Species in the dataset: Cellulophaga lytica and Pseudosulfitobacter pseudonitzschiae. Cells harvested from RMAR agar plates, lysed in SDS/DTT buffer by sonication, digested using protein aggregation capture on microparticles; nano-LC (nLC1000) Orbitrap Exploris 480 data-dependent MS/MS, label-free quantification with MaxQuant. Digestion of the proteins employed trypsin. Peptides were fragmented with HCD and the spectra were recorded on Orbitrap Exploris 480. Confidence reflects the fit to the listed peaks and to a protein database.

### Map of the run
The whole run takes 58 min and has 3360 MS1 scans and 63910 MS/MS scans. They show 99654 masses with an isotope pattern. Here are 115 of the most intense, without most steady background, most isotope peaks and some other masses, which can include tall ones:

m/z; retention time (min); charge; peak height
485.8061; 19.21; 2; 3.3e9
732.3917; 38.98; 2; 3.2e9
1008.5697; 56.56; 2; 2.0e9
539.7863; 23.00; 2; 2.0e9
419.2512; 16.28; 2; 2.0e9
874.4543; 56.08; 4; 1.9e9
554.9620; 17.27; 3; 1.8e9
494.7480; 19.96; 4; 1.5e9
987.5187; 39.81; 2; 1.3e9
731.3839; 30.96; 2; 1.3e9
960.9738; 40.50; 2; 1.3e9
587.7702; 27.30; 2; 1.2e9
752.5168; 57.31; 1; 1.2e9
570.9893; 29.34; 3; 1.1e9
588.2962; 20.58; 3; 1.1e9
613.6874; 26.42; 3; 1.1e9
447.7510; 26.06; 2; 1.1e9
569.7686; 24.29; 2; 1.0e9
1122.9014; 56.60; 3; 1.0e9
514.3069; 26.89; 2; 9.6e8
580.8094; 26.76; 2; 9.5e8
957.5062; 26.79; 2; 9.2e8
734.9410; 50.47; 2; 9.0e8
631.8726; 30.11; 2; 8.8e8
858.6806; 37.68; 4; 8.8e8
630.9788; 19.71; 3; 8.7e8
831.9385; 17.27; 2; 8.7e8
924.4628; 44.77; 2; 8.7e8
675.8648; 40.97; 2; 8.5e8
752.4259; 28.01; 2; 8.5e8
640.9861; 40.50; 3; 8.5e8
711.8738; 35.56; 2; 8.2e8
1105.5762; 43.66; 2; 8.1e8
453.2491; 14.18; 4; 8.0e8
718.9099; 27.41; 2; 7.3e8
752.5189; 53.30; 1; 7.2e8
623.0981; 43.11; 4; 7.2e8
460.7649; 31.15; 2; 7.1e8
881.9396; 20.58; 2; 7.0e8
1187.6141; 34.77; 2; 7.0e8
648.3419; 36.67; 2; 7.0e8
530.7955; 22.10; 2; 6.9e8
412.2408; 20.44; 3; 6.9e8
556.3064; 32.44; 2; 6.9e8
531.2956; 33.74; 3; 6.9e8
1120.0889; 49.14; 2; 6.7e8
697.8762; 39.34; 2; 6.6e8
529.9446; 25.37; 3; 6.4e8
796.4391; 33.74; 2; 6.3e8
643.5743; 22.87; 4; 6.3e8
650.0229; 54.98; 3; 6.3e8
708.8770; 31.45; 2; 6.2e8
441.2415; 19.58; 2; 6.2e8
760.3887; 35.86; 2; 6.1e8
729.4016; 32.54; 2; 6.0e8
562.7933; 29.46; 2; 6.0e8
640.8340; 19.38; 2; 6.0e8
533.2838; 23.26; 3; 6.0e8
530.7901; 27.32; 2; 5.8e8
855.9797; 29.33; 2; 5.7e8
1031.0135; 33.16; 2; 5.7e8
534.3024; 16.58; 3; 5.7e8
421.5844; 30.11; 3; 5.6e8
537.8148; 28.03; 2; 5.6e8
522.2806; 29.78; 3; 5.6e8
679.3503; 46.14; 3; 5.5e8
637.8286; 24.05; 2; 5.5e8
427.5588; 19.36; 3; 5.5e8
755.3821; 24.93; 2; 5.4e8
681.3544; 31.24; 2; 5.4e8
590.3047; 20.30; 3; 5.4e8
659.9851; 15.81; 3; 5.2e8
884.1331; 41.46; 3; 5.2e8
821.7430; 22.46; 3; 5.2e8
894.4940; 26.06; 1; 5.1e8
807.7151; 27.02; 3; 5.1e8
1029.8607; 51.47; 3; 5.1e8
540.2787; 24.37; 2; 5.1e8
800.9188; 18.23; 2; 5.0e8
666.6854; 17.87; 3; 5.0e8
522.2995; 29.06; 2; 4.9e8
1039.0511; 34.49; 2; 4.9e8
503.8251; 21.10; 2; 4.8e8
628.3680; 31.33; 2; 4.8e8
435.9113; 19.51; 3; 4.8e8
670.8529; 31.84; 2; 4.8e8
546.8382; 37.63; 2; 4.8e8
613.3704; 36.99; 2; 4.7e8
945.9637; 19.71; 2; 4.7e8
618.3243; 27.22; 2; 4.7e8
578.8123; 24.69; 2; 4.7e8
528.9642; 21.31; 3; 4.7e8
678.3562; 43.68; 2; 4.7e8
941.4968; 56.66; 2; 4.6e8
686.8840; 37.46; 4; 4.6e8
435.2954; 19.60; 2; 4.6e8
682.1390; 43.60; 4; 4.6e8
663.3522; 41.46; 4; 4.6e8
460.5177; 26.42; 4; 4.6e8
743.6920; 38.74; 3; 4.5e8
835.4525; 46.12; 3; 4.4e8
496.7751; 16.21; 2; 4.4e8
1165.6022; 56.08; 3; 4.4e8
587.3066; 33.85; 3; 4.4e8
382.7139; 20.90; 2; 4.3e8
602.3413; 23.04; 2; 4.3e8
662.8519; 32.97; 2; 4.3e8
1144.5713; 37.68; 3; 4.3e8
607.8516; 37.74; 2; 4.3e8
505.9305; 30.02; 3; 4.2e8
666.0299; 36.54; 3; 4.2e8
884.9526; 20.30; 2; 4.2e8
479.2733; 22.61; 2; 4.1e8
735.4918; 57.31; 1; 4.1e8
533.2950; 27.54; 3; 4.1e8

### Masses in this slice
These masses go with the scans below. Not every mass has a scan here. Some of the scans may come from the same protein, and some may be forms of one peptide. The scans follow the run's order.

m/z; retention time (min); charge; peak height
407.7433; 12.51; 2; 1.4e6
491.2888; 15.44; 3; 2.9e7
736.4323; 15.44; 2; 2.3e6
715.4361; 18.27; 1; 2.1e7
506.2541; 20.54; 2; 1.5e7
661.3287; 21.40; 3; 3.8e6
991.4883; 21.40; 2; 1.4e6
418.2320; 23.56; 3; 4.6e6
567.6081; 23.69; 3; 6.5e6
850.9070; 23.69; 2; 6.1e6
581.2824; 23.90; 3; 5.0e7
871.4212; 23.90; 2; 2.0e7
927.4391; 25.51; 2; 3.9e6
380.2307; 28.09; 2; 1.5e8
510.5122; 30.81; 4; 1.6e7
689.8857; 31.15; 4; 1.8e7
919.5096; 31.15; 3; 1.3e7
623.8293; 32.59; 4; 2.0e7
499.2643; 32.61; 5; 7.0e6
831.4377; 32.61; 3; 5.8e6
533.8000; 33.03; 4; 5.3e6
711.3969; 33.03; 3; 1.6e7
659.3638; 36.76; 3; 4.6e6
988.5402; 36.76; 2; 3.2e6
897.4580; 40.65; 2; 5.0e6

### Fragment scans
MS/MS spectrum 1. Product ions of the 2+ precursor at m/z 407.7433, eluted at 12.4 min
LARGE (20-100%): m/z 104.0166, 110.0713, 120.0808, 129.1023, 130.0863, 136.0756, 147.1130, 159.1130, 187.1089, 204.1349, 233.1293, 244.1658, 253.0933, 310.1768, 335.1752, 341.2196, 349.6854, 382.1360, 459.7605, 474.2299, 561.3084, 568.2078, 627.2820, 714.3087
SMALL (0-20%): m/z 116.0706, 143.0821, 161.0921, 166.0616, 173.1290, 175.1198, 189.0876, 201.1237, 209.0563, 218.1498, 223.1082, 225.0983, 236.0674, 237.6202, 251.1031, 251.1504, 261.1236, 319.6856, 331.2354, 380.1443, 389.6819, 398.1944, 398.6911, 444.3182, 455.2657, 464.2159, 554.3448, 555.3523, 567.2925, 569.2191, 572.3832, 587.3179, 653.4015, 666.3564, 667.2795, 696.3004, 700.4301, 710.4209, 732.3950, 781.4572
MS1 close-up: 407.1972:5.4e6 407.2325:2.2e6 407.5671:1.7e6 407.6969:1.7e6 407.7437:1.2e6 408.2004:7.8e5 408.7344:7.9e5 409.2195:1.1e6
Marked peaks:
y1	147.1130
y2	218.1498
y3	331.2354
y4	444.3182
y5	572.3832
y7	700.4301
y1-H2O	129.1023
y1-NH3	130.0863
y2-NH3	201.1237
y5-NH3	555.3523
b3-H2O	225.0983
Ranked matches:
1) NGAQILAK (confidence 0.99)
Probably co-isolated: STIHQVVNPPK/3 at m/z 407.23, with b2 189.0876, y2 244.1658, y3 341.2196, b5 567.2925, y6 653.4015, b6 666.3564, y7 781.4572

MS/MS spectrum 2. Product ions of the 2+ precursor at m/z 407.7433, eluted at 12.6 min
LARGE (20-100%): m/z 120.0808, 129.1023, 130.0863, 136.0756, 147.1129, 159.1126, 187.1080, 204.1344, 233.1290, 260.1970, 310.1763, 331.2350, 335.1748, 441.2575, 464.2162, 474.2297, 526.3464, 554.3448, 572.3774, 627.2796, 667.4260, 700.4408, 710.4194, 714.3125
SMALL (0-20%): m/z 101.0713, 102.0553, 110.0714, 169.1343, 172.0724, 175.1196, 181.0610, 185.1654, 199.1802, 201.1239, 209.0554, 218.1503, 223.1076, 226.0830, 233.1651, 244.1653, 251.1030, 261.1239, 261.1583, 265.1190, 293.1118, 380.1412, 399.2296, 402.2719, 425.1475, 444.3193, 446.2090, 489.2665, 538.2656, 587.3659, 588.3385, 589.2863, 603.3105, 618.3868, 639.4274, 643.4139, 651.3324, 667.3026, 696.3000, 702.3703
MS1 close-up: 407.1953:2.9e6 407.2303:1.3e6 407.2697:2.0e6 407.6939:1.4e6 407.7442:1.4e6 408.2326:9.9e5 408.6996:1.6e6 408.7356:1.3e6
Same precursor as scan 1 and at about the same time. Shared peaks include that scan's y1, y2, y3, y4, y5 and y7.
Marked peaks:
y1	147.1129
y2	218.1503
y3	331.2350
y4	444.3193
y5	572.3774
y6	643.4139
y7	700.4408
b2	172.0724
y1-H2O	129.1023
y1-NH3	130.0863
y2-NH3	201.1239
b3-NH3	226.0830
p-NH3^2	399.2296
immonium Q	101.0713
Ranked matches:
1) NGAQILAK (confidence 0.99)

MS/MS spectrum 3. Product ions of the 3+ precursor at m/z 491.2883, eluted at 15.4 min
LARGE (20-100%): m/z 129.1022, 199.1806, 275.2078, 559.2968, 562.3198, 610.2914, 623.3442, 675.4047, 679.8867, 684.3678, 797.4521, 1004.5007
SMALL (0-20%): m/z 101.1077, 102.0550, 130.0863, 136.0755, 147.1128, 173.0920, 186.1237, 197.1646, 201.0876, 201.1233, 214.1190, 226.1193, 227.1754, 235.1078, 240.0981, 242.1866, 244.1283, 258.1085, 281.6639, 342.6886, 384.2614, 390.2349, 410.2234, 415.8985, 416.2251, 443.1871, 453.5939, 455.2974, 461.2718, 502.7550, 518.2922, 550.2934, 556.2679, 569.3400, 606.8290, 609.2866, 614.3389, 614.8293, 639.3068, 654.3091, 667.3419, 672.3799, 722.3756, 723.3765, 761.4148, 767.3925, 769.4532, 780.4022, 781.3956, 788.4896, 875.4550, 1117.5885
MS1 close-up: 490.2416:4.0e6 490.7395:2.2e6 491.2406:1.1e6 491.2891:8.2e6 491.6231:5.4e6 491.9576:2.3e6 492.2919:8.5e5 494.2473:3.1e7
Marked peaks:
y1	147.1128
y6	761.4148
y7	875.4550
y8	1004.5007
y8^2	502.7550
y9	1117.5885
y9^2	559.2968
y10^2	623.3442
y10^3	415.8985
y11^2	679.8867
y11^3	453.5939
b2	227.1754
y1-H2O	129.1022
y1-NH3	130.0863
y9-H2O^2	550.2934
y10-H2O^2	614.3389
y10-NH3^2	614.8293
a2	199.1806
immonium K	101.1077
immonium E	102.0550
Ranked matches:
1) ILKIENSERIEK (confidence 0.99)

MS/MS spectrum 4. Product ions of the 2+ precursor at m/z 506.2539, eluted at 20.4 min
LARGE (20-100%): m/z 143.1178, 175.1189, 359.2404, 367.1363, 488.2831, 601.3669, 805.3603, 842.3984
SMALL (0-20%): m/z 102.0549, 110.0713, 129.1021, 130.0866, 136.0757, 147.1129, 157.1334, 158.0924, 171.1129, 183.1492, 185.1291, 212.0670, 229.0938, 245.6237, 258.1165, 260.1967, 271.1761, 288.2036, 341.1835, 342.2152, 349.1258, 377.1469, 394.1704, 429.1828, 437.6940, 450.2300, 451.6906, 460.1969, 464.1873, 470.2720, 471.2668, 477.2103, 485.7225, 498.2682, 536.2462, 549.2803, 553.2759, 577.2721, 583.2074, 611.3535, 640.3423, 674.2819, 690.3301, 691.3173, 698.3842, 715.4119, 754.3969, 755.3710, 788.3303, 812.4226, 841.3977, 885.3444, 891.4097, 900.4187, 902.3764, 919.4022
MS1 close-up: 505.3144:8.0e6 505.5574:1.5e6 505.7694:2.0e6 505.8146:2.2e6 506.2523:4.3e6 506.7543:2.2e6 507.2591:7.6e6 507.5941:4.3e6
Marked peaks:
y1	147.1129
y2	260.1967
y7	841.3977
b2	171.1129
y1-H2O	129.1021
y1-NH3	130.0866
a2	143.1178
immonium E	102.0549
immonium Y	136.0757
Ranked matches:
1) GISDSYEIK (confidence 0.60)

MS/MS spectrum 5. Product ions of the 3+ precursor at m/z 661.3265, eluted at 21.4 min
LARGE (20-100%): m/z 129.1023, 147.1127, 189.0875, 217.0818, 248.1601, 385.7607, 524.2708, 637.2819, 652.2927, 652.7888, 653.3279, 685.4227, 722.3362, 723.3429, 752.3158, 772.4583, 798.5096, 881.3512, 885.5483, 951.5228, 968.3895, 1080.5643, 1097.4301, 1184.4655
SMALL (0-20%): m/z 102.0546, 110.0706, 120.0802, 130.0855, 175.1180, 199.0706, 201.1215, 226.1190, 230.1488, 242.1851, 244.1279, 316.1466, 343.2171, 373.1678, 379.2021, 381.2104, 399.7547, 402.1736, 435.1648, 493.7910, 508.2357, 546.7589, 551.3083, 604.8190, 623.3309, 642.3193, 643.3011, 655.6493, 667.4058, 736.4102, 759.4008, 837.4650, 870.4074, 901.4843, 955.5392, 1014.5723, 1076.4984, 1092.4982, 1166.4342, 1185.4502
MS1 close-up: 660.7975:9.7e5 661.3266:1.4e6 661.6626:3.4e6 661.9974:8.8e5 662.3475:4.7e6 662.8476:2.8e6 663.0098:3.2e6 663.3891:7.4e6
Marked peaks:
y1	147.1127
y2	248.1601
y3	379.2021
y4	508.2357
y5	637.2819
y6	752.3158
y7	881.3512
y8	968.3895
y9	1097.4301
y10	1184.4655
b2	242.1851
b6	685.4227
b6^2	343.2171
b7	798.5096
b7^2	399.7547
b8	885.5483
b9	1014.5723
b10^2	551.3083
y1-H2O	129.1023
y1-NH3	130.0855
y2-H2O	230.1488
y10-H2O	1166.4342
b6-H2O	667.4058
p-NH3^3	655.6493
immonium E	102.0546
Ranked matches:
1) KLKLSDISESEDEEMTK (confidence 0.99)

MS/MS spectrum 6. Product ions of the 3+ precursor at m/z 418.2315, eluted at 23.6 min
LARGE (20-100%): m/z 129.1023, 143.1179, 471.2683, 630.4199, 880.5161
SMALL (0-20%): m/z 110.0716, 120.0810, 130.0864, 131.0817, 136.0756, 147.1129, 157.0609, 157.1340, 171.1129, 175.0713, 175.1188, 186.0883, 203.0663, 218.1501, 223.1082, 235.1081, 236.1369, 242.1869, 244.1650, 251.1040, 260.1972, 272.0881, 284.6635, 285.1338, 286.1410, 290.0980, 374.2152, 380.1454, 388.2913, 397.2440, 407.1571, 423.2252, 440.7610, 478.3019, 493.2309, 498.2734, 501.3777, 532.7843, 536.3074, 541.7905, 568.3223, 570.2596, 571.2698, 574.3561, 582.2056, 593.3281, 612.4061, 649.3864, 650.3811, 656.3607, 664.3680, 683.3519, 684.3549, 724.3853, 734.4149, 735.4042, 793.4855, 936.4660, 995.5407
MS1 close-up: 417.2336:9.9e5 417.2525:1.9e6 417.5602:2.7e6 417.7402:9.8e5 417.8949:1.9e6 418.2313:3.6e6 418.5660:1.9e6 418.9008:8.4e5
Marked peaks:
y1	147.1129
y2	260.1972
y3	388.2913
y4	501.3777
y5	630.4199
y6	793.4855
y6^2	397.2440
y7	880.5161
y7^2	440.7610
y8	995.5407
y8^2	498.2734
y9^2	541.7905
b2	171.1129
y1-H2O	129.1023
y1-NH3	130.0864
y2-H2O	242.1869
y5-H2O	612.4061
y9-H2O^2	532.7843
a2	143.1179
internal SD-CO	175.0713
internal SD	203.0663
internal SY-CO	223.1082
internal SY	251.1040
internal SDS-H2O	272.0881
internal SDS	290.0980
internal SYE	380.1454
internal SYEI	493.2309
immonium Y	136.0756
Ranked matches:
1) GISDSYEIKIK (confidence 0.99)
Probably co-isolated: FHLDGIPPAQR/3 at m/z 417.56, with y1 175.1188, b2 285.1338, y3 374.2152, y4 471.2683, y5 568.3223, b6 683.3519

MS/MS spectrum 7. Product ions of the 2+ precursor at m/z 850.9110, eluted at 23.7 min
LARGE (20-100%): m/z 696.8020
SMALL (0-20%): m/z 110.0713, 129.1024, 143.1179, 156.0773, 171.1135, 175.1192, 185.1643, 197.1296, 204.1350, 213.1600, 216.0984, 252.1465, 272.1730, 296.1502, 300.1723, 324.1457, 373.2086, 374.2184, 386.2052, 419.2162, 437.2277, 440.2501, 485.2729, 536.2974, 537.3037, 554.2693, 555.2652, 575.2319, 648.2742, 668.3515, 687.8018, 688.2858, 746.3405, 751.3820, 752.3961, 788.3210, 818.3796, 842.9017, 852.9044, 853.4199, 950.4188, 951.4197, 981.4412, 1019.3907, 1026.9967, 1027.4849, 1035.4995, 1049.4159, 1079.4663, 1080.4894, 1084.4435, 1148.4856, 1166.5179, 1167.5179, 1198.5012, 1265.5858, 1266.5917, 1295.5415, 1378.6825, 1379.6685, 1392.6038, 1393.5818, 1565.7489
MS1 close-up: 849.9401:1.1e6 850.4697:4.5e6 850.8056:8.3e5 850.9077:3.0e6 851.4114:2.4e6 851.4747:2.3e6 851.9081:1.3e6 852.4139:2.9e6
Marked peaks:
y2	204.1350
y8	950.4188
b2	324.1457
b3	437.2277
b4	536.2974
b7	751.3820
y1-H2O	129.1024
y11-NH3	1148.4856
b3-H2O	419.2162
b10-H2O^2	554.2693
a2	296.1502
immonium H	110.0713
Ranked matches:
1) HWLVSGAPNYNEEGK (confidence 0.90)

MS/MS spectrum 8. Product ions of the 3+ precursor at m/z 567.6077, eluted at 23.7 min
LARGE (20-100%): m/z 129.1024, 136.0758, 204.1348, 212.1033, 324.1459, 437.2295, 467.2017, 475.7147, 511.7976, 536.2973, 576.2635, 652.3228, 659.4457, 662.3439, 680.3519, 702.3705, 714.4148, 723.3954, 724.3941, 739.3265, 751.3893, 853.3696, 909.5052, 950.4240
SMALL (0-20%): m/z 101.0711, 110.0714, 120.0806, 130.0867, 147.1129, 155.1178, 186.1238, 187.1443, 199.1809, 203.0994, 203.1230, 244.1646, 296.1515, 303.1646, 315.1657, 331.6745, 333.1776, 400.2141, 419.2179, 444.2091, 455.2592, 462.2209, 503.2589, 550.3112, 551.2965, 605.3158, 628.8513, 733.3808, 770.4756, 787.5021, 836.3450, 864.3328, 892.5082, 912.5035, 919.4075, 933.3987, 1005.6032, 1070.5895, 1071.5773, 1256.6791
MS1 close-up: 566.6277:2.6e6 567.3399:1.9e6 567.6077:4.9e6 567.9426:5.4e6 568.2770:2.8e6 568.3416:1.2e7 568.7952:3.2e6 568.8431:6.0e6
Same neutral mass as scan 7, at another charge and at about the same time. The peaks in common include scan 7's b2, b3, b4, b7, y2 and y8.
Marked peaks:
y1	147.1129
y2	204.1348
y3	333.1776
y4	462.2209
y5	576.2635
y6	739.3265
y7	853.3696
y8	950.4240
y8^2	475.7147
b2	324.1459
b3	437.2295
b4	536.2973
b6	680.3519
b7	751.3893
y1-H2O	129.1024
y1-NH3	130.0867
y2-H2O	186.1238
y3-H2O	315.1657
y4-H2O	444.2091
y7-NH3	836.3450
y8-NH3	933.3987
y8-NH3^2	467.2017
b3-H2O	419.2179
b5-H2O	605.3158
b5-H2O^2	303.1646
b6-H2O	662.3439
b6-H2O^2	331.6745
b7-H2O	733.3808
a2	296.1515
a7	723.3954
internal PN	212.1033
immonium H	110.0714
immonium Y	136.0758
Ranked matches:
1) HWLVSGAPNYNEEGK (confidence 0.99)
Probably co-isolated: TTLKEEPIQGILTKK/3 at m/z 567.01, with y6 659.4457, b6 702.3705, y7 787.5021, b8 912.5035

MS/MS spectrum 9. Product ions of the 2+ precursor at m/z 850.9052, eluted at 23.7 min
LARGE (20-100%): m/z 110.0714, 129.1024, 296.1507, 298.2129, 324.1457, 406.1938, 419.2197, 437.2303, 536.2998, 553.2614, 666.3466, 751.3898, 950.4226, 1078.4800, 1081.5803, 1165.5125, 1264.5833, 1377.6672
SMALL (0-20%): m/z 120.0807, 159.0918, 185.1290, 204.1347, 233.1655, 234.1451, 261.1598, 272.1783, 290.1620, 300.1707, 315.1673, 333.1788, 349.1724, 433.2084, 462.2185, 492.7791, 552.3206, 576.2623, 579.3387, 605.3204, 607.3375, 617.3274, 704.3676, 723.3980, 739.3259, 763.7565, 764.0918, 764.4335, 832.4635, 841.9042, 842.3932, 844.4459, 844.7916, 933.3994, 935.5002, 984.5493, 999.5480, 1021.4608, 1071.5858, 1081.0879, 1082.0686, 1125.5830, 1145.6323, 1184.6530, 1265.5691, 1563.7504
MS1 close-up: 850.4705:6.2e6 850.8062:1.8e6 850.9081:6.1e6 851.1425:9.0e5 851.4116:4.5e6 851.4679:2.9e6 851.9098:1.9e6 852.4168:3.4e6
Same neutral mass as scan 8, at another charge and at about the same time. Shared peaks include that scan's b4, b7, y2, y3, y4, y5, y6 and y8.
Marked peaks:
y2	204.1347
y3	333.1788
y4	462.2185
y5	576.2623
y6	739.3259
y8	950.4226
y9	1021.4608
y10	1078.4800
y11	1165.5125
y12	1264.5833
y13	1377.6672
y14	1563.7504
b2	324.1457
b3	437.2303
b4	536.2998
b7	751.3898
y1-H2O	129.1024
y3-H2O	315.1673
y8-NH3	933.3994
b3-H2O	419.2197
b5-H2O	605.3204
a2	296.1507
a7	723.3980
p-H2O^2	841.9042
p-NH3^2	842.3932
internal WL-CO	272.1783
internal WL	300.1707
immonium H	110.0714
immonium W	159.0918
Ranked matches:
1) HWLVSGAPNYNEEGK (confidence 0.99)

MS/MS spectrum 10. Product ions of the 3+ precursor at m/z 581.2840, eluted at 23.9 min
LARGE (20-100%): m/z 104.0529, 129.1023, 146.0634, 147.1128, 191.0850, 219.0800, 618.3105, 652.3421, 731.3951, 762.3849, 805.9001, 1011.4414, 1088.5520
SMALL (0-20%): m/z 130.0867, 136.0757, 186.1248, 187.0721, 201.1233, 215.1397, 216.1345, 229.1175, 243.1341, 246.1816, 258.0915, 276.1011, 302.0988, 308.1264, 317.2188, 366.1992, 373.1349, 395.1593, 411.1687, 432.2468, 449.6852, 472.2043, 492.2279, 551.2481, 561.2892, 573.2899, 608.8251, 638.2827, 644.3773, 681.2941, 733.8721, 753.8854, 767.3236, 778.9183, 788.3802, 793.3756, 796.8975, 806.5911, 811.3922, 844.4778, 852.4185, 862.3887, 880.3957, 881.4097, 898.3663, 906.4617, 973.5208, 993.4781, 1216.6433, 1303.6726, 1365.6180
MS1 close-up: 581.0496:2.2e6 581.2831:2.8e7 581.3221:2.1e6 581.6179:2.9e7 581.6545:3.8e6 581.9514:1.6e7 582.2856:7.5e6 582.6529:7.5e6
Marked peaks:
y1	147.1128
y2	246.1816
y3	317.2188
y4	432.2468
y5	561.2892
y6	618.3105
y7	731.3951
y7^2	366.1992
y8	844.4778
y9	973.5208
y10	1088.5520
y11	1216.6433
y11^2	608.8251
y12	1303.6726
y12^2	652.3421
y13^2	733.8721
y14^2	762.3849
y15^2	805.9001
b2	219.0800
b3	276.1011
b8	898.3663
b8^2	449.6852
b9	1011.4414
y1-H2O	129.1023
y1-NH3	130.0867
y15-H2O^2	796.8975
b3-H2O	258.0915
a2	191.0850
internal GE	187.0721
internal EL-CO	215.1397
internal SK	216.1345
internal EL	243.1341
internal GED	302.0988
internal SGY	308.1264
internal GEDA	373.1349
internal SGYS	395.1593
immonium M	104.0529
immonium Y	136.0757
Ranked matches:
1) MSGYSKDELLGEDAVK (confidence 0.99)

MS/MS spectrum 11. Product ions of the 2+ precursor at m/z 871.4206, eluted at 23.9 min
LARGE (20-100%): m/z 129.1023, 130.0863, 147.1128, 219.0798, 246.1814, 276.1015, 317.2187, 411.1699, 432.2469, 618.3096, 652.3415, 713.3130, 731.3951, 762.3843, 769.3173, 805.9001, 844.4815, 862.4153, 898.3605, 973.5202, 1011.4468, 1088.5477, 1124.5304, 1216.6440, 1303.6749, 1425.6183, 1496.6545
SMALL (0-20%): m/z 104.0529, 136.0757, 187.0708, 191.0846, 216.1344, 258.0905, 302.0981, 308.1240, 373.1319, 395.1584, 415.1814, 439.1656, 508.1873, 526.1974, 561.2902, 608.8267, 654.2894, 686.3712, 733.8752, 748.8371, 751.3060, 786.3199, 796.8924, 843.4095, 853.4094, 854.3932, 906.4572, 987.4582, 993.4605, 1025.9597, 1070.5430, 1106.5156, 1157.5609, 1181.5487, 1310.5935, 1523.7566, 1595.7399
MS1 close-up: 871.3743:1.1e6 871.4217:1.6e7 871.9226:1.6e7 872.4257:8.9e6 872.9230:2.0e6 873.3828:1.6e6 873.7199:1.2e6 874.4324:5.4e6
Same neutral mass as scan 10, at another charge and at about the same time. Recurring here: that scan's y10, y11, y11^2, y12, y12^2, y13^2, y14^2 and y15^2.
Marked peaks:
y1	147.1128
y2	246.1814
y3	317.2187
y4	432.2469
y5	561.2902
y6	618.3096
y7	731.3951
y8	844.4815
y9	973.5202
y10	1088.5477
y11	1216.6440
y11^2	608.8267
y12	1303.6749
y12^2	652.3415
y13^2	733.8752
y14	1523.7566
y14^2	762.3843
y15^2	805.9001
b2	219.0798
b3	276.1015
b4	439.1656
b5	526.1974
b6	654.2894
b7	769.3173
b8	898.3605
b9	1011.4468
b10	1124.5304
b11	1181.5487
b12	1310.5935
b13	1425.6183
b13^2	713.3130
b14	1496.6545
b14^2	748.8371
b15	1595.7399
y1-H2O	129.1023
y1-NH3	130.0863
y10-H2O	1070.5430
y15-H2O^2	796.8924
b3-H2O	258.0905
b5-H2O	508.1873
b7-H2O	751.3060
b10-H2O	1106.5156
a2	191.0846
a4	411.1699
p-H2O^2	862.4153
internal GE	187.0708
internal SK	216.1344
internal GED	302.0981
internal SGY	308.1240
internal SGYS	395.1584
internal LGED	415.1814
immonium M	104.0529
immonium Y	136.0757
Ranked matches:
1) MSGYSKDELLGEDAVK (confidence 0.99)

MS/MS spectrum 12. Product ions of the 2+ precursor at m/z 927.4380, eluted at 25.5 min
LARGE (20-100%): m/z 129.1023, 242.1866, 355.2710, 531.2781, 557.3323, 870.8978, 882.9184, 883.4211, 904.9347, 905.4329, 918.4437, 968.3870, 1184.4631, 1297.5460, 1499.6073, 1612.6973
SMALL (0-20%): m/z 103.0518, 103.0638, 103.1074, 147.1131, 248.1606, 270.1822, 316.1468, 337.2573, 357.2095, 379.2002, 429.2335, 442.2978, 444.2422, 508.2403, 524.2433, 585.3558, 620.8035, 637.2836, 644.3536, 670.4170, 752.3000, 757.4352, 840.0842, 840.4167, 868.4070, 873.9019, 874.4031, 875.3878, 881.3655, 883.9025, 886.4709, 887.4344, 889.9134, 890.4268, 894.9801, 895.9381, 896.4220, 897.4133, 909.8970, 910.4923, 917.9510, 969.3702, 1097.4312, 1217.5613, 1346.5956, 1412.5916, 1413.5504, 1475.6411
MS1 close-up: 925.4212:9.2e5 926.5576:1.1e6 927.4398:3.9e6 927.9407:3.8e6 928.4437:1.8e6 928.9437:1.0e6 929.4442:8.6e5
Compared with scan 5, this peptide measures about 128.10 Da lighter. Shared peaks include that scan's y3, y4, y5, y6, y7, y8, y9 and y10. Moved by the same mass: scan 5's b6 to 557.3323 (b5 here), b7 to 670.4170 (b6 here), b8 to 757.4352 (b7 here), b9 to 886.4709 (b8 here).
Marked peaks:
y1	147.1131
y2	248.1606
y3	379.2002
y4	508.2403
y5	637.2836
y6	752.3000
y7	881.3655
y8	968.3870
y9	1097.4312
y10	1184.4631
y11	1297.5460
y12	1412.5916
y13	1499.6073
y14	1612.6973
y15^2	870.8978
b2	242.1866
b3	355.2710
b4	442.2978
b5	557.3323
b6	670.4170
b7	757.4352
b8	886.4709
y1-H2O	129.1023
b3-H2O	337.2573
p-H2O^2	918.4437
internal LSDI	429.2335
internal KLSD	444.2422
Ranked matches:
1) LKLSDISESEDEEMTK (confidence 0.99)

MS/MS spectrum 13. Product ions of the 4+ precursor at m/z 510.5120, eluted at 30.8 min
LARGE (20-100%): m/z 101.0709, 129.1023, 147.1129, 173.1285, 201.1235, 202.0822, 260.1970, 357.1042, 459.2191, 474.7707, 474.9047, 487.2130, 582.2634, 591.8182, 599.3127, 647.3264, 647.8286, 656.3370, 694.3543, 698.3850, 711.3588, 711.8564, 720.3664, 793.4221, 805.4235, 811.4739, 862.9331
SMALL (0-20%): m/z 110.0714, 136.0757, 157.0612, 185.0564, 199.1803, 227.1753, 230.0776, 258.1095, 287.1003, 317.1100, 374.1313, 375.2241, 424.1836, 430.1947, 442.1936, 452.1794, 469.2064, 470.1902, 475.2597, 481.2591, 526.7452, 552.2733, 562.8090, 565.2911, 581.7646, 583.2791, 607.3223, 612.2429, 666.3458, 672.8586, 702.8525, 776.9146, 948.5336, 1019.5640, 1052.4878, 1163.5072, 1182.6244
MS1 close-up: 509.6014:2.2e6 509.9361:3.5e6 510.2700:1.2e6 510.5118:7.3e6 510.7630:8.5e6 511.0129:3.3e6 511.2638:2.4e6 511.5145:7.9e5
Marked peaks:
y1	147.1129
y2	260.1970
y3	375.2241
y5	599.3127
y6	698.3850
y7	811.4739
y8	948.5336
y8^2	474.7707
y9	1019.5640
y10	1182.6244
y10^2	591.8182
y11^2	656.3370
y12^2	720.3664
y13^2	776.9146
y14^2	805.4235
y15^2	862.9331
b2	201.1235
b4	430.1947
b5	487.2130
y1-H2O	129.1023
y11-H2O^2	647.3264
y11-NH3^2	647.8286
y12-H2O^2	711.3588
b5-H2O	469.2064
b5-NH3	470.1902
b6-NH3	583.2791
b13-H2O^2	711.8564
a2	173.1285
a5	459.2191
internal SN	202.0822
internal ND	230.0776
internal QE	258.1095
internal NDG	287.1003
internal SND	317.1100
internal SNDG	374.1313
immonium Q	101.0709
immonium H	110.0714
immonium Y	136.0757
Ranked matches:
1) ISNDGLQEYAHIVSHDLK (confidence 0.99)

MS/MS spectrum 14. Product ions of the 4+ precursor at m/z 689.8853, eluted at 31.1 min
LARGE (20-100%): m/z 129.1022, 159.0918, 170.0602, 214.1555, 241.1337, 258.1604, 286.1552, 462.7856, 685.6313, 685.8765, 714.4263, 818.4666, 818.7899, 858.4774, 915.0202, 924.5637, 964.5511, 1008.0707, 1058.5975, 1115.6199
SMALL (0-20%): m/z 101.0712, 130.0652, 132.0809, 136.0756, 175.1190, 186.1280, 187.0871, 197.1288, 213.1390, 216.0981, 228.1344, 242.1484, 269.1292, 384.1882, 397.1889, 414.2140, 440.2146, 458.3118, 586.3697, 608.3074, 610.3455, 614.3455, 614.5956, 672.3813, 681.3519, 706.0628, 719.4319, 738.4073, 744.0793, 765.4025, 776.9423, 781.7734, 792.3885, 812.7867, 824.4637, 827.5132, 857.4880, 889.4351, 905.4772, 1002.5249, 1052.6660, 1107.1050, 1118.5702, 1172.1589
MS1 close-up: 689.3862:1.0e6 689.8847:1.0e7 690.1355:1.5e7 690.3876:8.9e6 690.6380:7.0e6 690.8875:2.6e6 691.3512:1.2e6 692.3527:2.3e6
Marked peaks:
y1	175.1190
y4	458.3118
y5	586.3697
y7	714.4263
y8	827.5132
y9	924.5637
y9^2	462.7856
y10	1052.6660
y13^2	719.4319
y14^2	776.9423
y15^2	858.4774
y16^2	915.0202
y16^3	610.3455
y17^2	964.5511
y18^2	1008.0707
y18^3	672.3813
y19^2	1058.5975
y19^3	706.0628
y20^2	1115.6199
y20^3	744.0793
y21^2	1172.1589
y21^3	781.7734
y22^3	824.4637
y23^3	857.4880
b2	286.1552
b3	414.2140
y20-NH3^2	1107.1050
b3-NH3	397.1889
a2	258.1604
p-NH3^4	685.6313
internal QI-CO	214.1555
internal NT	216.0981
internal VQ	228.1344
internal QI	242.1484
immonium Q	101.0712
immonium Y	136.0756
immonium W	159.0918
p-NH3^4 13C	685.8765
Ranked matches:
1) WVQINTSVIYDKEQKPIGAQGIIR (confidence 0.99)

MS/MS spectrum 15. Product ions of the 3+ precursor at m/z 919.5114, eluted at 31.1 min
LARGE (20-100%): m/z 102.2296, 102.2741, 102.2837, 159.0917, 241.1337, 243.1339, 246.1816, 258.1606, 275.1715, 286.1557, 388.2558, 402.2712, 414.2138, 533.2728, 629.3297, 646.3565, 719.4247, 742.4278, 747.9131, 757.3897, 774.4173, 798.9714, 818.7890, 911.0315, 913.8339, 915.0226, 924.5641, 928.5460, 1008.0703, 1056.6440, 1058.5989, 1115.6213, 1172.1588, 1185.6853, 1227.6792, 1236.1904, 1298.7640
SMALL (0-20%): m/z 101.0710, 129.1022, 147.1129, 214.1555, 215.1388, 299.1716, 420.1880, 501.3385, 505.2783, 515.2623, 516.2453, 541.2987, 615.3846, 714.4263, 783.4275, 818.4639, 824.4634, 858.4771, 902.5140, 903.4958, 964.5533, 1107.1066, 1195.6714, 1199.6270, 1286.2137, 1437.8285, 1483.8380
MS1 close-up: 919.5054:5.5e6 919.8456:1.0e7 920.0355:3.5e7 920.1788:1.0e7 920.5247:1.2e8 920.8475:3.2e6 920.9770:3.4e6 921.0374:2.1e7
The same neutral mass as scan 14, in a different charge state and at about the same time. Shared peaks include that scan's y15^2, y16^2, y17^2, y18^2, y19^2, y20^2, y21^2 and y22^3.
Marked peaks:
y7	714.4263
y9	924.5641
y13^2	719.4247
y15^2	858.4771
y16^2	915.0226
y17^2	964.5533
y18^2	1008.0703
y19^2	1058.5989
y20^2	1115.6213
y21^2	1172.1588
y22^2	1236.1904
y22^3	824.4634
b2	286.1557
b3	414.2138
y20-NH3^2	1107.1066
y22-NH3^2	1227.6792
a2	258.1606
p-NH3^3	913.8339
internal QGI	299.1716
immonium Q	101.0710
immonium W	159.0917
Ranked matches:
1) WVQINTSVIYDKEQKPIGAQGIIR (confidence 0.90)
Probably co-isolated: EIIGQLEKGQVLEGVVK/2 at m/z 920.04, with y1 147.1129, b2 243.1339, y2 246.1816, y4 402.2712, b5 541.2987, b7 783.4275, y9 928.5460, y10 1056.6440, y11 1185.6853, b11 1195.6714, y12 1298.7640

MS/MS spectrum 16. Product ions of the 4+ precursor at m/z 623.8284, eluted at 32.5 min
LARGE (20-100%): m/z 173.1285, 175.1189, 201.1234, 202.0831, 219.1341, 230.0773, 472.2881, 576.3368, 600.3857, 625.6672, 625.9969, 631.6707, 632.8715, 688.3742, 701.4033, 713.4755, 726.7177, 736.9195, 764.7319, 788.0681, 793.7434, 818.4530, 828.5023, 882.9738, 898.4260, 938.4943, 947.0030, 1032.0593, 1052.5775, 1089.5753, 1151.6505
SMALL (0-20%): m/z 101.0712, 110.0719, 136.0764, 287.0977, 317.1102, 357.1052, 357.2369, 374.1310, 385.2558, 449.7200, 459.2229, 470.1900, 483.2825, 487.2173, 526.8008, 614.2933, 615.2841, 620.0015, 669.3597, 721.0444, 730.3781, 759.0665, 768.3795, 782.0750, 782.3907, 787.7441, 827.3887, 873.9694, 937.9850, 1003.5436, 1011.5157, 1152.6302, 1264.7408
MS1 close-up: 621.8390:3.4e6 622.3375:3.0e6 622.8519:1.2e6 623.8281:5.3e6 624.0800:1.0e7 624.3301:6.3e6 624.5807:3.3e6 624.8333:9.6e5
Relative to scan 13, the neutral mass is about 453.27 Da heavier. Shared peaks include that scan's b2 and b5. Moved by the same mass: that scan's y1 to 600.3857 (y5 here), y2 to 713.4755 (y6 here), y3 to 828.5023 (y7 here), y5 to 1052.5775 (y9 here), y6 to 1151.6505 (y10 here).
Marked peaks:
y1	175.1189
y3	385.2558
y4	472.2881
y5	600.3857
y6	713.4755
y6^2	357.2369
y7	828.5023
y8^2	483.2825
y9	1052.5775
y9^2	526.8008
y10	1151.6505
y10^2	576.3368
y11	1264.7408
y11^2	632.8715
y12^2	701.4033
y13^2	736.9195
y14^2	818.4530
y15^2	882.9738
y16^2	947.0030
y16^3	631.6707
y17^2	1003.5436
y17^3	669.3597
y18^2	1032.0593
y18^3	688.3742
y19^2	1089.5753
y19^3	726.7177
y20^3	764.7319
y21^3	793.7434
b2	201.1234
b5	487.2173
y15-H2O^2	873.9694
y16-H2O^2	937.9850
y16-NH3^2	938.4943
b5-NH3	470.1900
a2	173.1285
a5	459.2229
internal SN	202.0831
internal ND	230.0773
internal NDG	287.0977
internal SND	317.1102
internal SNDG	374.1310
immonium Q	101.0712
immonium H	110.0719
immonium Y	136.0764
Ranked matches:
1) ISNDGLQEYAHIVSHDLKSPLR (confidence 0.99)

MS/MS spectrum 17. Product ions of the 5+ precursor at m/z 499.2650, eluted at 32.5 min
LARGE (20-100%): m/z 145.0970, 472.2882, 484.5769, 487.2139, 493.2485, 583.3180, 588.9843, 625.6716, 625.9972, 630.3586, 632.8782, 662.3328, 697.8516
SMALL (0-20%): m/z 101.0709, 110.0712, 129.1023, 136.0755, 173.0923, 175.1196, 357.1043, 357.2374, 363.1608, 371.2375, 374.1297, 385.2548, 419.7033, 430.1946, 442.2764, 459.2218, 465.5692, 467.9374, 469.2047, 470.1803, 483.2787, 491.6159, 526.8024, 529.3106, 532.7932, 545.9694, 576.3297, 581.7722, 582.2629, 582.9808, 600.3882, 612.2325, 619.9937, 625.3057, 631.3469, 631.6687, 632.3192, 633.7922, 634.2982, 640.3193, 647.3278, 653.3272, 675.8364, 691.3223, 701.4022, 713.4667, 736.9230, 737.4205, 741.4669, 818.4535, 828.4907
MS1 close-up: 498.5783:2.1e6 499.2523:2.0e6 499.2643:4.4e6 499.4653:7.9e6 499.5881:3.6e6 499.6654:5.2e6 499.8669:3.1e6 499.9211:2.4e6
The same neutral mass as scan 16, at another charge and at about the same time. The peaks in common include scan 16's y8^2, y9^2, y10^2, y11^2, y12^2, y13^2, y14^2 and y16^3.
Marked peaks:
y1	175.1196
y3	385.2548
y4	472.2882
y5	600.3882
y6	713.4667
y6^2	357.2374
y7	828.4907
y8^2	483.2787
y9^2	526.8024
y10^2	576.3297
y11^2	632.8782
y12^2	701.4022
y12^3	467.9374
y13^2	736.9230
y13^3	491.6159
y14^2	818.4535
y14^3	545.9694
y15^3	588.9843
y16^3	631.6687
b4	430.1946
b5	487.2139
b5-H2O	469.2047
b5-NH3	470.1803
a5	459.2218
internal SNDG	374.1297
immonium Q	101.0709
immonium H	110.0712
immonium Y	136.0755
y13^2 13C	737.4205
Ranked matches:
1) ISNDGLQEYAHIVSHDLKSPLR (confidence 0.99)

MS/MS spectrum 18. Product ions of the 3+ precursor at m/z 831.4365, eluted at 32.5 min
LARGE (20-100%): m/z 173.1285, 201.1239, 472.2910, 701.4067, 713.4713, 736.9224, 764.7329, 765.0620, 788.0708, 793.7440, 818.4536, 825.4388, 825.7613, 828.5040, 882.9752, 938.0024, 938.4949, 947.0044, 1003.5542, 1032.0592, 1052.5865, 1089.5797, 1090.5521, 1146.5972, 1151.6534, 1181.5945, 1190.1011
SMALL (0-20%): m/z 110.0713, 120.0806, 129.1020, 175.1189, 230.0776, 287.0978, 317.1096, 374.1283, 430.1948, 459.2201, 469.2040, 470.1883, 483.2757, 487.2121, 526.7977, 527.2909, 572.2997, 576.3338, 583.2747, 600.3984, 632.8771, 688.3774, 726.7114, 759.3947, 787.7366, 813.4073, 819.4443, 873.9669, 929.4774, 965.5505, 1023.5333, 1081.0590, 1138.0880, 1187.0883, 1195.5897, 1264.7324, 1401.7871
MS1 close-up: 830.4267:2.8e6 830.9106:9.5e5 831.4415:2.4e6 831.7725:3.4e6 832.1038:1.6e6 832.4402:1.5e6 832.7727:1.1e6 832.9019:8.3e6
The same neutral mass as scan 17, in a different charge state and at about the same time. Recurring here: scan 17's y7, y8^2, y9^2, y10^2, y11^2, y12^2, y13^2 and y14^2.
Marked peaks:
y1	175.1189
y4	472.2910
y6	713.4713
y7	828.5040
y8	965.5505
y8^2	483.2757
y9	1052.5865
y9^2	526.7977
y10	1151.6534
y10^2	576.3338
y11	1264.7324
y11^2	632.8771
y12	1401.7871
y12^2	701.4067
y13^2	736.9224
y14^2	818.4536
y15^2	882.9752
y16^2	947.0044
y17^2	1003.5542
y18^2	1032.0592
y19^2	1089.5797
y20^2	1146.5972
y20^3	764.7329
y21^2	1190.1011
y21^3	793.7440
b2	201.1239
b4	430.1948
b5	487.2121
y15-H2O^2	873.9669
y16-H2O^2	938.0024
y16-NH3^2	938.4949
y18-NH3^2	1023.5333
y19-NH3^2	1081.0590
y20-NH3^2	1138.0880
y21-NH3^2	1181.5945
b5-H2O	469.2040
b5-NH3	470.1883
b6-NH3	583.2747
a2	173.1285
a5	459.2201
p-H2O^3	825.4388
p-NH3^3	825.7613
internal ND	230.0776
internal NDG	287.0978
internal SND	317.1096
immonium H	110.0713
y20^3 13C	765.0620
Ranked matches:
1) ISNDGLQEYAHIVSHDLKSPLR (confidence 0.99)

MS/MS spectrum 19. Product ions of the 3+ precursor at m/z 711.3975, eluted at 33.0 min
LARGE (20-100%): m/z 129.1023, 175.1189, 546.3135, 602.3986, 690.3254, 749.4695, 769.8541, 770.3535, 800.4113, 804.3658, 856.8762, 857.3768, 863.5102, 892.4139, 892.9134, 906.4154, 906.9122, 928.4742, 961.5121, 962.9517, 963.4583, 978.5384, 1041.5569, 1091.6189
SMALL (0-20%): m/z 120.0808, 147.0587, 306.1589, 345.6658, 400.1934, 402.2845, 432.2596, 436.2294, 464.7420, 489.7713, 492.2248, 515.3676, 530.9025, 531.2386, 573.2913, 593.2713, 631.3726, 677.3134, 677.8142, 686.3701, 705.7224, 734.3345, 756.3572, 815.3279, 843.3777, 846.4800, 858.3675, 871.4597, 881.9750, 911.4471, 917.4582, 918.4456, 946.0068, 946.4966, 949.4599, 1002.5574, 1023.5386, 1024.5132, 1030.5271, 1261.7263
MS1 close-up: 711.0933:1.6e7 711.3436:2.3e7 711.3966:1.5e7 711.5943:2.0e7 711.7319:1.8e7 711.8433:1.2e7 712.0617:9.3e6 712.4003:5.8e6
Marked peaks:
y1	175.1189
y3	402.2845
y4	515.3676
y5	602.3986
y6	749.4695
y7	863.5102
y7^2	432.2596
y8	978.5384
y8^2	489.7713
y9	1091.6189
y9^2	546.3135
y11	1261.7263
y11^2	631.3726
y17^2	946.0068
y18^2	1002.5574
b5	573.2913
b6	686.3701
b7	800.4113
b8	871.4597
b8^2	436.2294
b9	928.4742
b9^2	464.7420
b10	1041.5569
y7-NH3	846.4800
y8-NH3	961.5121
b9-NH3	911.4471
b10-H2O	1023.5386
p-NH3^3	705.7224
immonium F	120.0808
Ranked matches:
1) KLESDLNAGLIDNFSIVKR (confidence 0.99)

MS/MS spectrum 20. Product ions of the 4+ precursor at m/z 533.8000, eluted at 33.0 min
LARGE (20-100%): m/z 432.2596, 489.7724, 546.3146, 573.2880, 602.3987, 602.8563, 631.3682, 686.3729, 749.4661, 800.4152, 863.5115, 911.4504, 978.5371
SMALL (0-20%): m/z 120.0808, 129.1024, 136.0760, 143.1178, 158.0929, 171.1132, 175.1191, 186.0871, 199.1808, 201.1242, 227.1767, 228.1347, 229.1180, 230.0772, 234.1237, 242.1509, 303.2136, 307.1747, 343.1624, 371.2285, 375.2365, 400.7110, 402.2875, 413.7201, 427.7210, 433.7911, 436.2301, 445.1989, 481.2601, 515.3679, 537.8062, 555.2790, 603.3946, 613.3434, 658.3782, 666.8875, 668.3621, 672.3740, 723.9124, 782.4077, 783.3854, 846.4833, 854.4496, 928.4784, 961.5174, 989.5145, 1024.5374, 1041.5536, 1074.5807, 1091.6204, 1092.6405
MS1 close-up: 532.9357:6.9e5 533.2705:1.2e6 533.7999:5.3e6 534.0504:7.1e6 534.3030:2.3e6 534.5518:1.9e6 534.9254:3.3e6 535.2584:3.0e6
Same neutral mass as scan 19, in a different charge state and at about the same time. Shared peaks include scan 19's y6, y7, y7^2, y8, y8^2, y9, y9^2 and y11^2.
Marked peaks:
y1	175.1191
y2	303.2136
y3	402.2875
y4	515.3679
y5	602.3987
y6	749.4661
y6^2	375.2365
y7	863.5115
y7^2	432.2596
y8	978.5371
y8^2	489.7724
y9	1091.6204
y9^2	546.3146
y10^2	602.8563
y11^2	631.3682
y12^2	666.8875
y13^2	723.9124
b3	371.2285
b5	573.2880
b6	686.3729
b7	800.4152
b7^2	400.7110
b8^2	436.2301
b9	928.4784
b10	1041.5536
y1-NH3	158.0929
y7-NH3	846.4833
y8-NH3	961.5174
y8-NH3^2	481.2601
y9-NH3^2	537.8062
y12-NH3^2	658.3782
b5-H2O	555.2790
b6-H2O	668.3621
b7-H2O	782.4077
b7-NH3	783.3854
b8-NH3^2	427.7210
b9-NH3	911.4504
b10-NH3	1024.5374
internal GL-CO	143.1178
internal GL	171.1132
internal NA	186.0871
internal LI-CO	199.1808
internal SI	201.1242
internal LI	227.1767
internal LN	228.1347
internal DL	229.1180
internal DN	230.0772
internal AGL	242.1509
internal DLN	343.1624
immonium F	120.0808
Ranked matches:
1) KLESDLNAGLIDNFSIVKR (confidence 0.99)

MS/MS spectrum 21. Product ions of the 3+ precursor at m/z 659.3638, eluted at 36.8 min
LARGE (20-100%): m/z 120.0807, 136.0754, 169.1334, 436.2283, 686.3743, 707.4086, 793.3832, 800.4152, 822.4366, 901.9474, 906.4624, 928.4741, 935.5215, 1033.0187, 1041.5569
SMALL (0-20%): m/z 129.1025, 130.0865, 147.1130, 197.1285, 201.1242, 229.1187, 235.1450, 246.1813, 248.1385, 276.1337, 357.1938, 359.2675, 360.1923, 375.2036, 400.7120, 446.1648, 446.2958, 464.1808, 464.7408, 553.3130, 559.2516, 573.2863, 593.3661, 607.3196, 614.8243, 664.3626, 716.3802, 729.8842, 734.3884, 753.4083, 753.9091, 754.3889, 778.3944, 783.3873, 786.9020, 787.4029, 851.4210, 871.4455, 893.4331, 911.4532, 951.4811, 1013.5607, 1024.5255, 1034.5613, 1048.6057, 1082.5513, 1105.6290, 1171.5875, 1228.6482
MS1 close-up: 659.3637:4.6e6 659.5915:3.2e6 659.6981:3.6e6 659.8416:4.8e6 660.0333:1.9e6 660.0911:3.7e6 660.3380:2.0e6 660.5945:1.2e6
Relative to scan 19, this peptide measures about 156.10 Da lighter. Recurring here: scan 19's b5, b6, b7, b8, b8^2, b9, b9^2 and b10. Moved by the same mass: that scan's y3 to 246.1813 (y2 here), y4 to 359.2675 (y3 here), y5 to 446.2958 (y4 here), y6 to 593.3661 (y5 here), y7 to 707.4086 (y6 here).
Marked peaks:
y1	147.1130
y2	246.1813
y3	359.2675
y4	446.2958
y5	593.3661
y6	707.4086
y7	822.4366
y8	935.5215
y9	1048.6057
y10	1105.6290
y10^2	553.3130
b5	573.2863
b6	686.3743
b7	800.4152
b7^2	400.7120
b8	871.4455
b8^2	436.2283
b9	928.4741
b9^2	464.7408
b10	1041.5569
y1-H2O	129.1025
y1-NH3	130.0865
b7-NH3	783.3873
b9-NH3	911.4532
b10-NH3	1024.5255
a10	1013.5607
internal SI	201.1242
internal DL	229.1187
internal DNFS	464.1808
immonium F	120.0807
Ranked matches:
1) KLESDLNAGLIDNFSIVK (confidence 0.99)
Probably co-isolated: QFVPVYVTENMVGHKLGEFSPTR/4 at m/z 659.59, with b2 276.1337, b3 375.2036, y5 607.3196, b6 734.3884, y7 793.3832, y8 906.4624, y9 1034.5613, y11 1228.6482

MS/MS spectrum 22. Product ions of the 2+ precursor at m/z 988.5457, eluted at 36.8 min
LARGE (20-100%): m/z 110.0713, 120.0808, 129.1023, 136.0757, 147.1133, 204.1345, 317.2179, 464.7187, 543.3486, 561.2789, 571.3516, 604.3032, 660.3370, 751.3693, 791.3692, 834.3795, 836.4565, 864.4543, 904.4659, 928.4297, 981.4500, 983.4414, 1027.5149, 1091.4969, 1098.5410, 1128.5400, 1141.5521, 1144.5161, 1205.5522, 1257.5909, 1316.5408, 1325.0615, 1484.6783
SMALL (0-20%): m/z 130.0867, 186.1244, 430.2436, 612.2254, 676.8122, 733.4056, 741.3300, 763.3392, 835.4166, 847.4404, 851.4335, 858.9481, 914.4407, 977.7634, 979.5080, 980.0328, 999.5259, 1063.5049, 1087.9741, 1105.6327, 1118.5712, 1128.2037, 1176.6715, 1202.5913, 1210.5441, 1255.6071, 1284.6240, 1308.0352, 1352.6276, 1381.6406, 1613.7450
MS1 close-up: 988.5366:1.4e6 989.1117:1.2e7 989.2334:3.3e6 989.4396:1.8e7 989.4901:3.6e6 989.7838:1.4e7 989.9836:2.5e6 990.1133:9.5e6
Marked peaks:
y1	147.1133
y10	1105.6327
y11	1176.6715
y1-H2O	129.1023
y1-NH3	130.0867
y16-H2O^2	858.9481
p-NH3^2	980.0328
immonium F	120.0808
Ranked matches:
1) KLESDLNAGLIDNFSIVK (confidence 0.60)
Probably co-isolated: RFNWFLYNNNDEFNYHMNNDLGK/3 at m/z 989.11, with y2 204.1345, y3 317.2179, b4 604.3032, b5 751.3693, y7 791.3692, b6 864.4543, y8 928.4297, b7 1027.5149, y9 1091.4969, b8 1141.5521, b9 1255.6071, b11 1484.6783

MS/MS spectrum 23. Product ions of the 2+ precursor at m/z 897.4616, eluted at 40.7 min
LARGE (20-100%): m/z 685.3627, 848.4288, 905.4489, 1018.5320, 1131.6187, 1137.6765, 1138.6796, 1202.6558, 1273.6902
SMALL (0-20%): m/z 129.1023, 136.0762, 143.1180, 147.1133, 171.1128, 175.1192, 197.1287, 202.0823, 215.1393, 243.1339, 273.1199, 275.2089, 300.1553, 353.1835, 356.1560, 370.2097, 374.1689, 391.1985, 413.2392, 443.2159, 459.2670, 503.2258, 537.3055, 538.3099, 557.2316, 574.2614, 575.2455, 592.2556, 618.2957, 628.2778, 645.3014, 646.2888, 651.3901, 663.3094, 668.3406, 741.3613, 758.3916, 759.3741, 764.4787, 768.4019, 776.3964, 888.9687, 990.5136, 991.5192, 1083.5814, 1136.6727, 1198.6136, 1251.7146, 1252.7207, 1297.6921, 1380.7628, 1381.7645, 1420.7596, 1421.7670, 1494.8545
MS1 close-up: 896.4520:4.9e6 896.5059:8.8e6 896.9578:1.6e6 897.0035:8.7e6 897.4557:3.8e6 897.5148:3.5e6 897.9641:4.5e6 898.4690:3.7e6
Marked peaks:
y1	175.1192
y4	459.2670
y6	685.3627
y7	848.4288
y8	905.4489
y9	1018.5320
y10	1131.6187
y11	1202.6558
y12	1273.6902
y13	1420.7596
b2	202.0823
b3	273.1199
b4	374.1689
b7	663.3094
b8	776.3964
y6-NH3	668.3406
b4-H2O	356.1560
b5-H2O	503.2258
b6-H2O	574.2614
b6-NH3	575.2455
b7-H2O	645.3014
b7-NH3	646.2888
b8-H2O	758.3916
b8-NH3	759.3741
internal LG-CO	143.1180
internal LG	171.1128
internal ATFA	391.1985
immonium Y	136.0762
y13 13C	1421.7670
Ranked matches:
1) SNATFAALLGYPENVAR (confidence 0.99)

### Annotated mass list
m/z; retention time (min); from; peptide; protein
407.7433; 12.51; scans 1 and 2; NGAQILAK; histidine kinase (F0RGN8)
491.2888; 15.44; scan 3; ILKIENSERIEK; histidine kinase (F0RGN8)
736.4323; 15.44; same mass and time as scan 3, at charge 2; ILKIENSERIEK; histidine kinase (F0RGN8)
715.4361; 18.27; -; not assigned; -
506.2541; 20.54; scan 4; GISDSYEIK (uncertain); histidine kinase (F0RGN8), if the peptide is right
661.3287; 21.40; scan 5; KLKLSDISESEDEEMTK; histidine kinase (F0RGN8)
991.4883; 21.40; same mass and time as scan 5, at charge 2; KLKLSDISESEDEEMTK; histidine kinase (F0RGN8)
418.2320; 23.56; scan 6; GISDSYEIKIK; histidine kinase (F0RGN8)
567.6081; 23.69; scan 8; HWLVSGAPNYNEEGK; histidine kinase (F0RGN8)
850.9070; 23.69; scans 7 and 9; HWLVSGAPNYNEEGK; histidine kinase (F0RGN8)
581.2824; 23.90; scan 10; MSGYSKDELLGEDAVK; histidine kinase (F0RGN8)
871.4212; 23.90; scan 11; MSGYSKDELLGEDAVK; histidine kinase (F0RGN8)
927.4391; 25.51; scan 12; LKLSDISESEDEEMTK; histidine kinase (F0RGN8)
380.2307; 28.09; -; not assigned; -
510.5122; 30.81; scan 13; ISNDGLQEYAHIVSHDLK; histidine kinase (F0RGN8)
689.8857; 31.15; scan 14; WVQINTSVIYDKEQKPIGAQGIIR; histidine kinase (F0RGN8)
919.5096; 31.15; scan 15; WVQINTSVIYDKEQKPIGAQGIIR; histidine kinase (F0RGN8)
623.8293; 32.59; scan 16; ISNDGLQEYAHIVSHDLKSPLR; histidine kinase (F0RGN8)
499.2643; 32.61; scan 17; ISNDGLQEYAHIVSHDLKSPLR; histidine kinase (F0RGN8)
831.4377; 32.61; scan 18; ISNDGLQEYAHIVSHDLKSPLR; histidine kinase (F0RGN8)
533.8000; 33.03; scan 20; KLESDLNAGLIDNFSIVKR; histidine kinase (F0RGN8)
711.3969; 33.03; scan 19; KLESDLNAGLIDNFSIVKR; histidine kinase (F0RGN8)
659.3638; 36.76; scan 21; KLESDLNAGLIDNFSIVK; histidine kinase (F0RGN8)
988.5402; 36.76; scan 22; KLESDLNAGLIDNFSIVK (uncertain); histidine kinase (F0RGN8), if the peptide is right
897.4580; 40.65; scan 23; SNATFAALLGYPENVAR; histidine kinase (F0RGN8)

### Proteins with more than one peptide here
- Scans 1, 2, 3, 5, 6, 7, 8, 9, 10, 11, 12, 13, 14, 15, 16, 17, 18, 19, 20, 21 and 23: 13 peptides of histidine kinase (Celly_1239, F0RGN8). These scans cover residues 143-166, 207-259, 264-271, 341-368, 376-386, 394-408 and 438-459 of its 660 residues. Scans 4 and 22 may belong here too.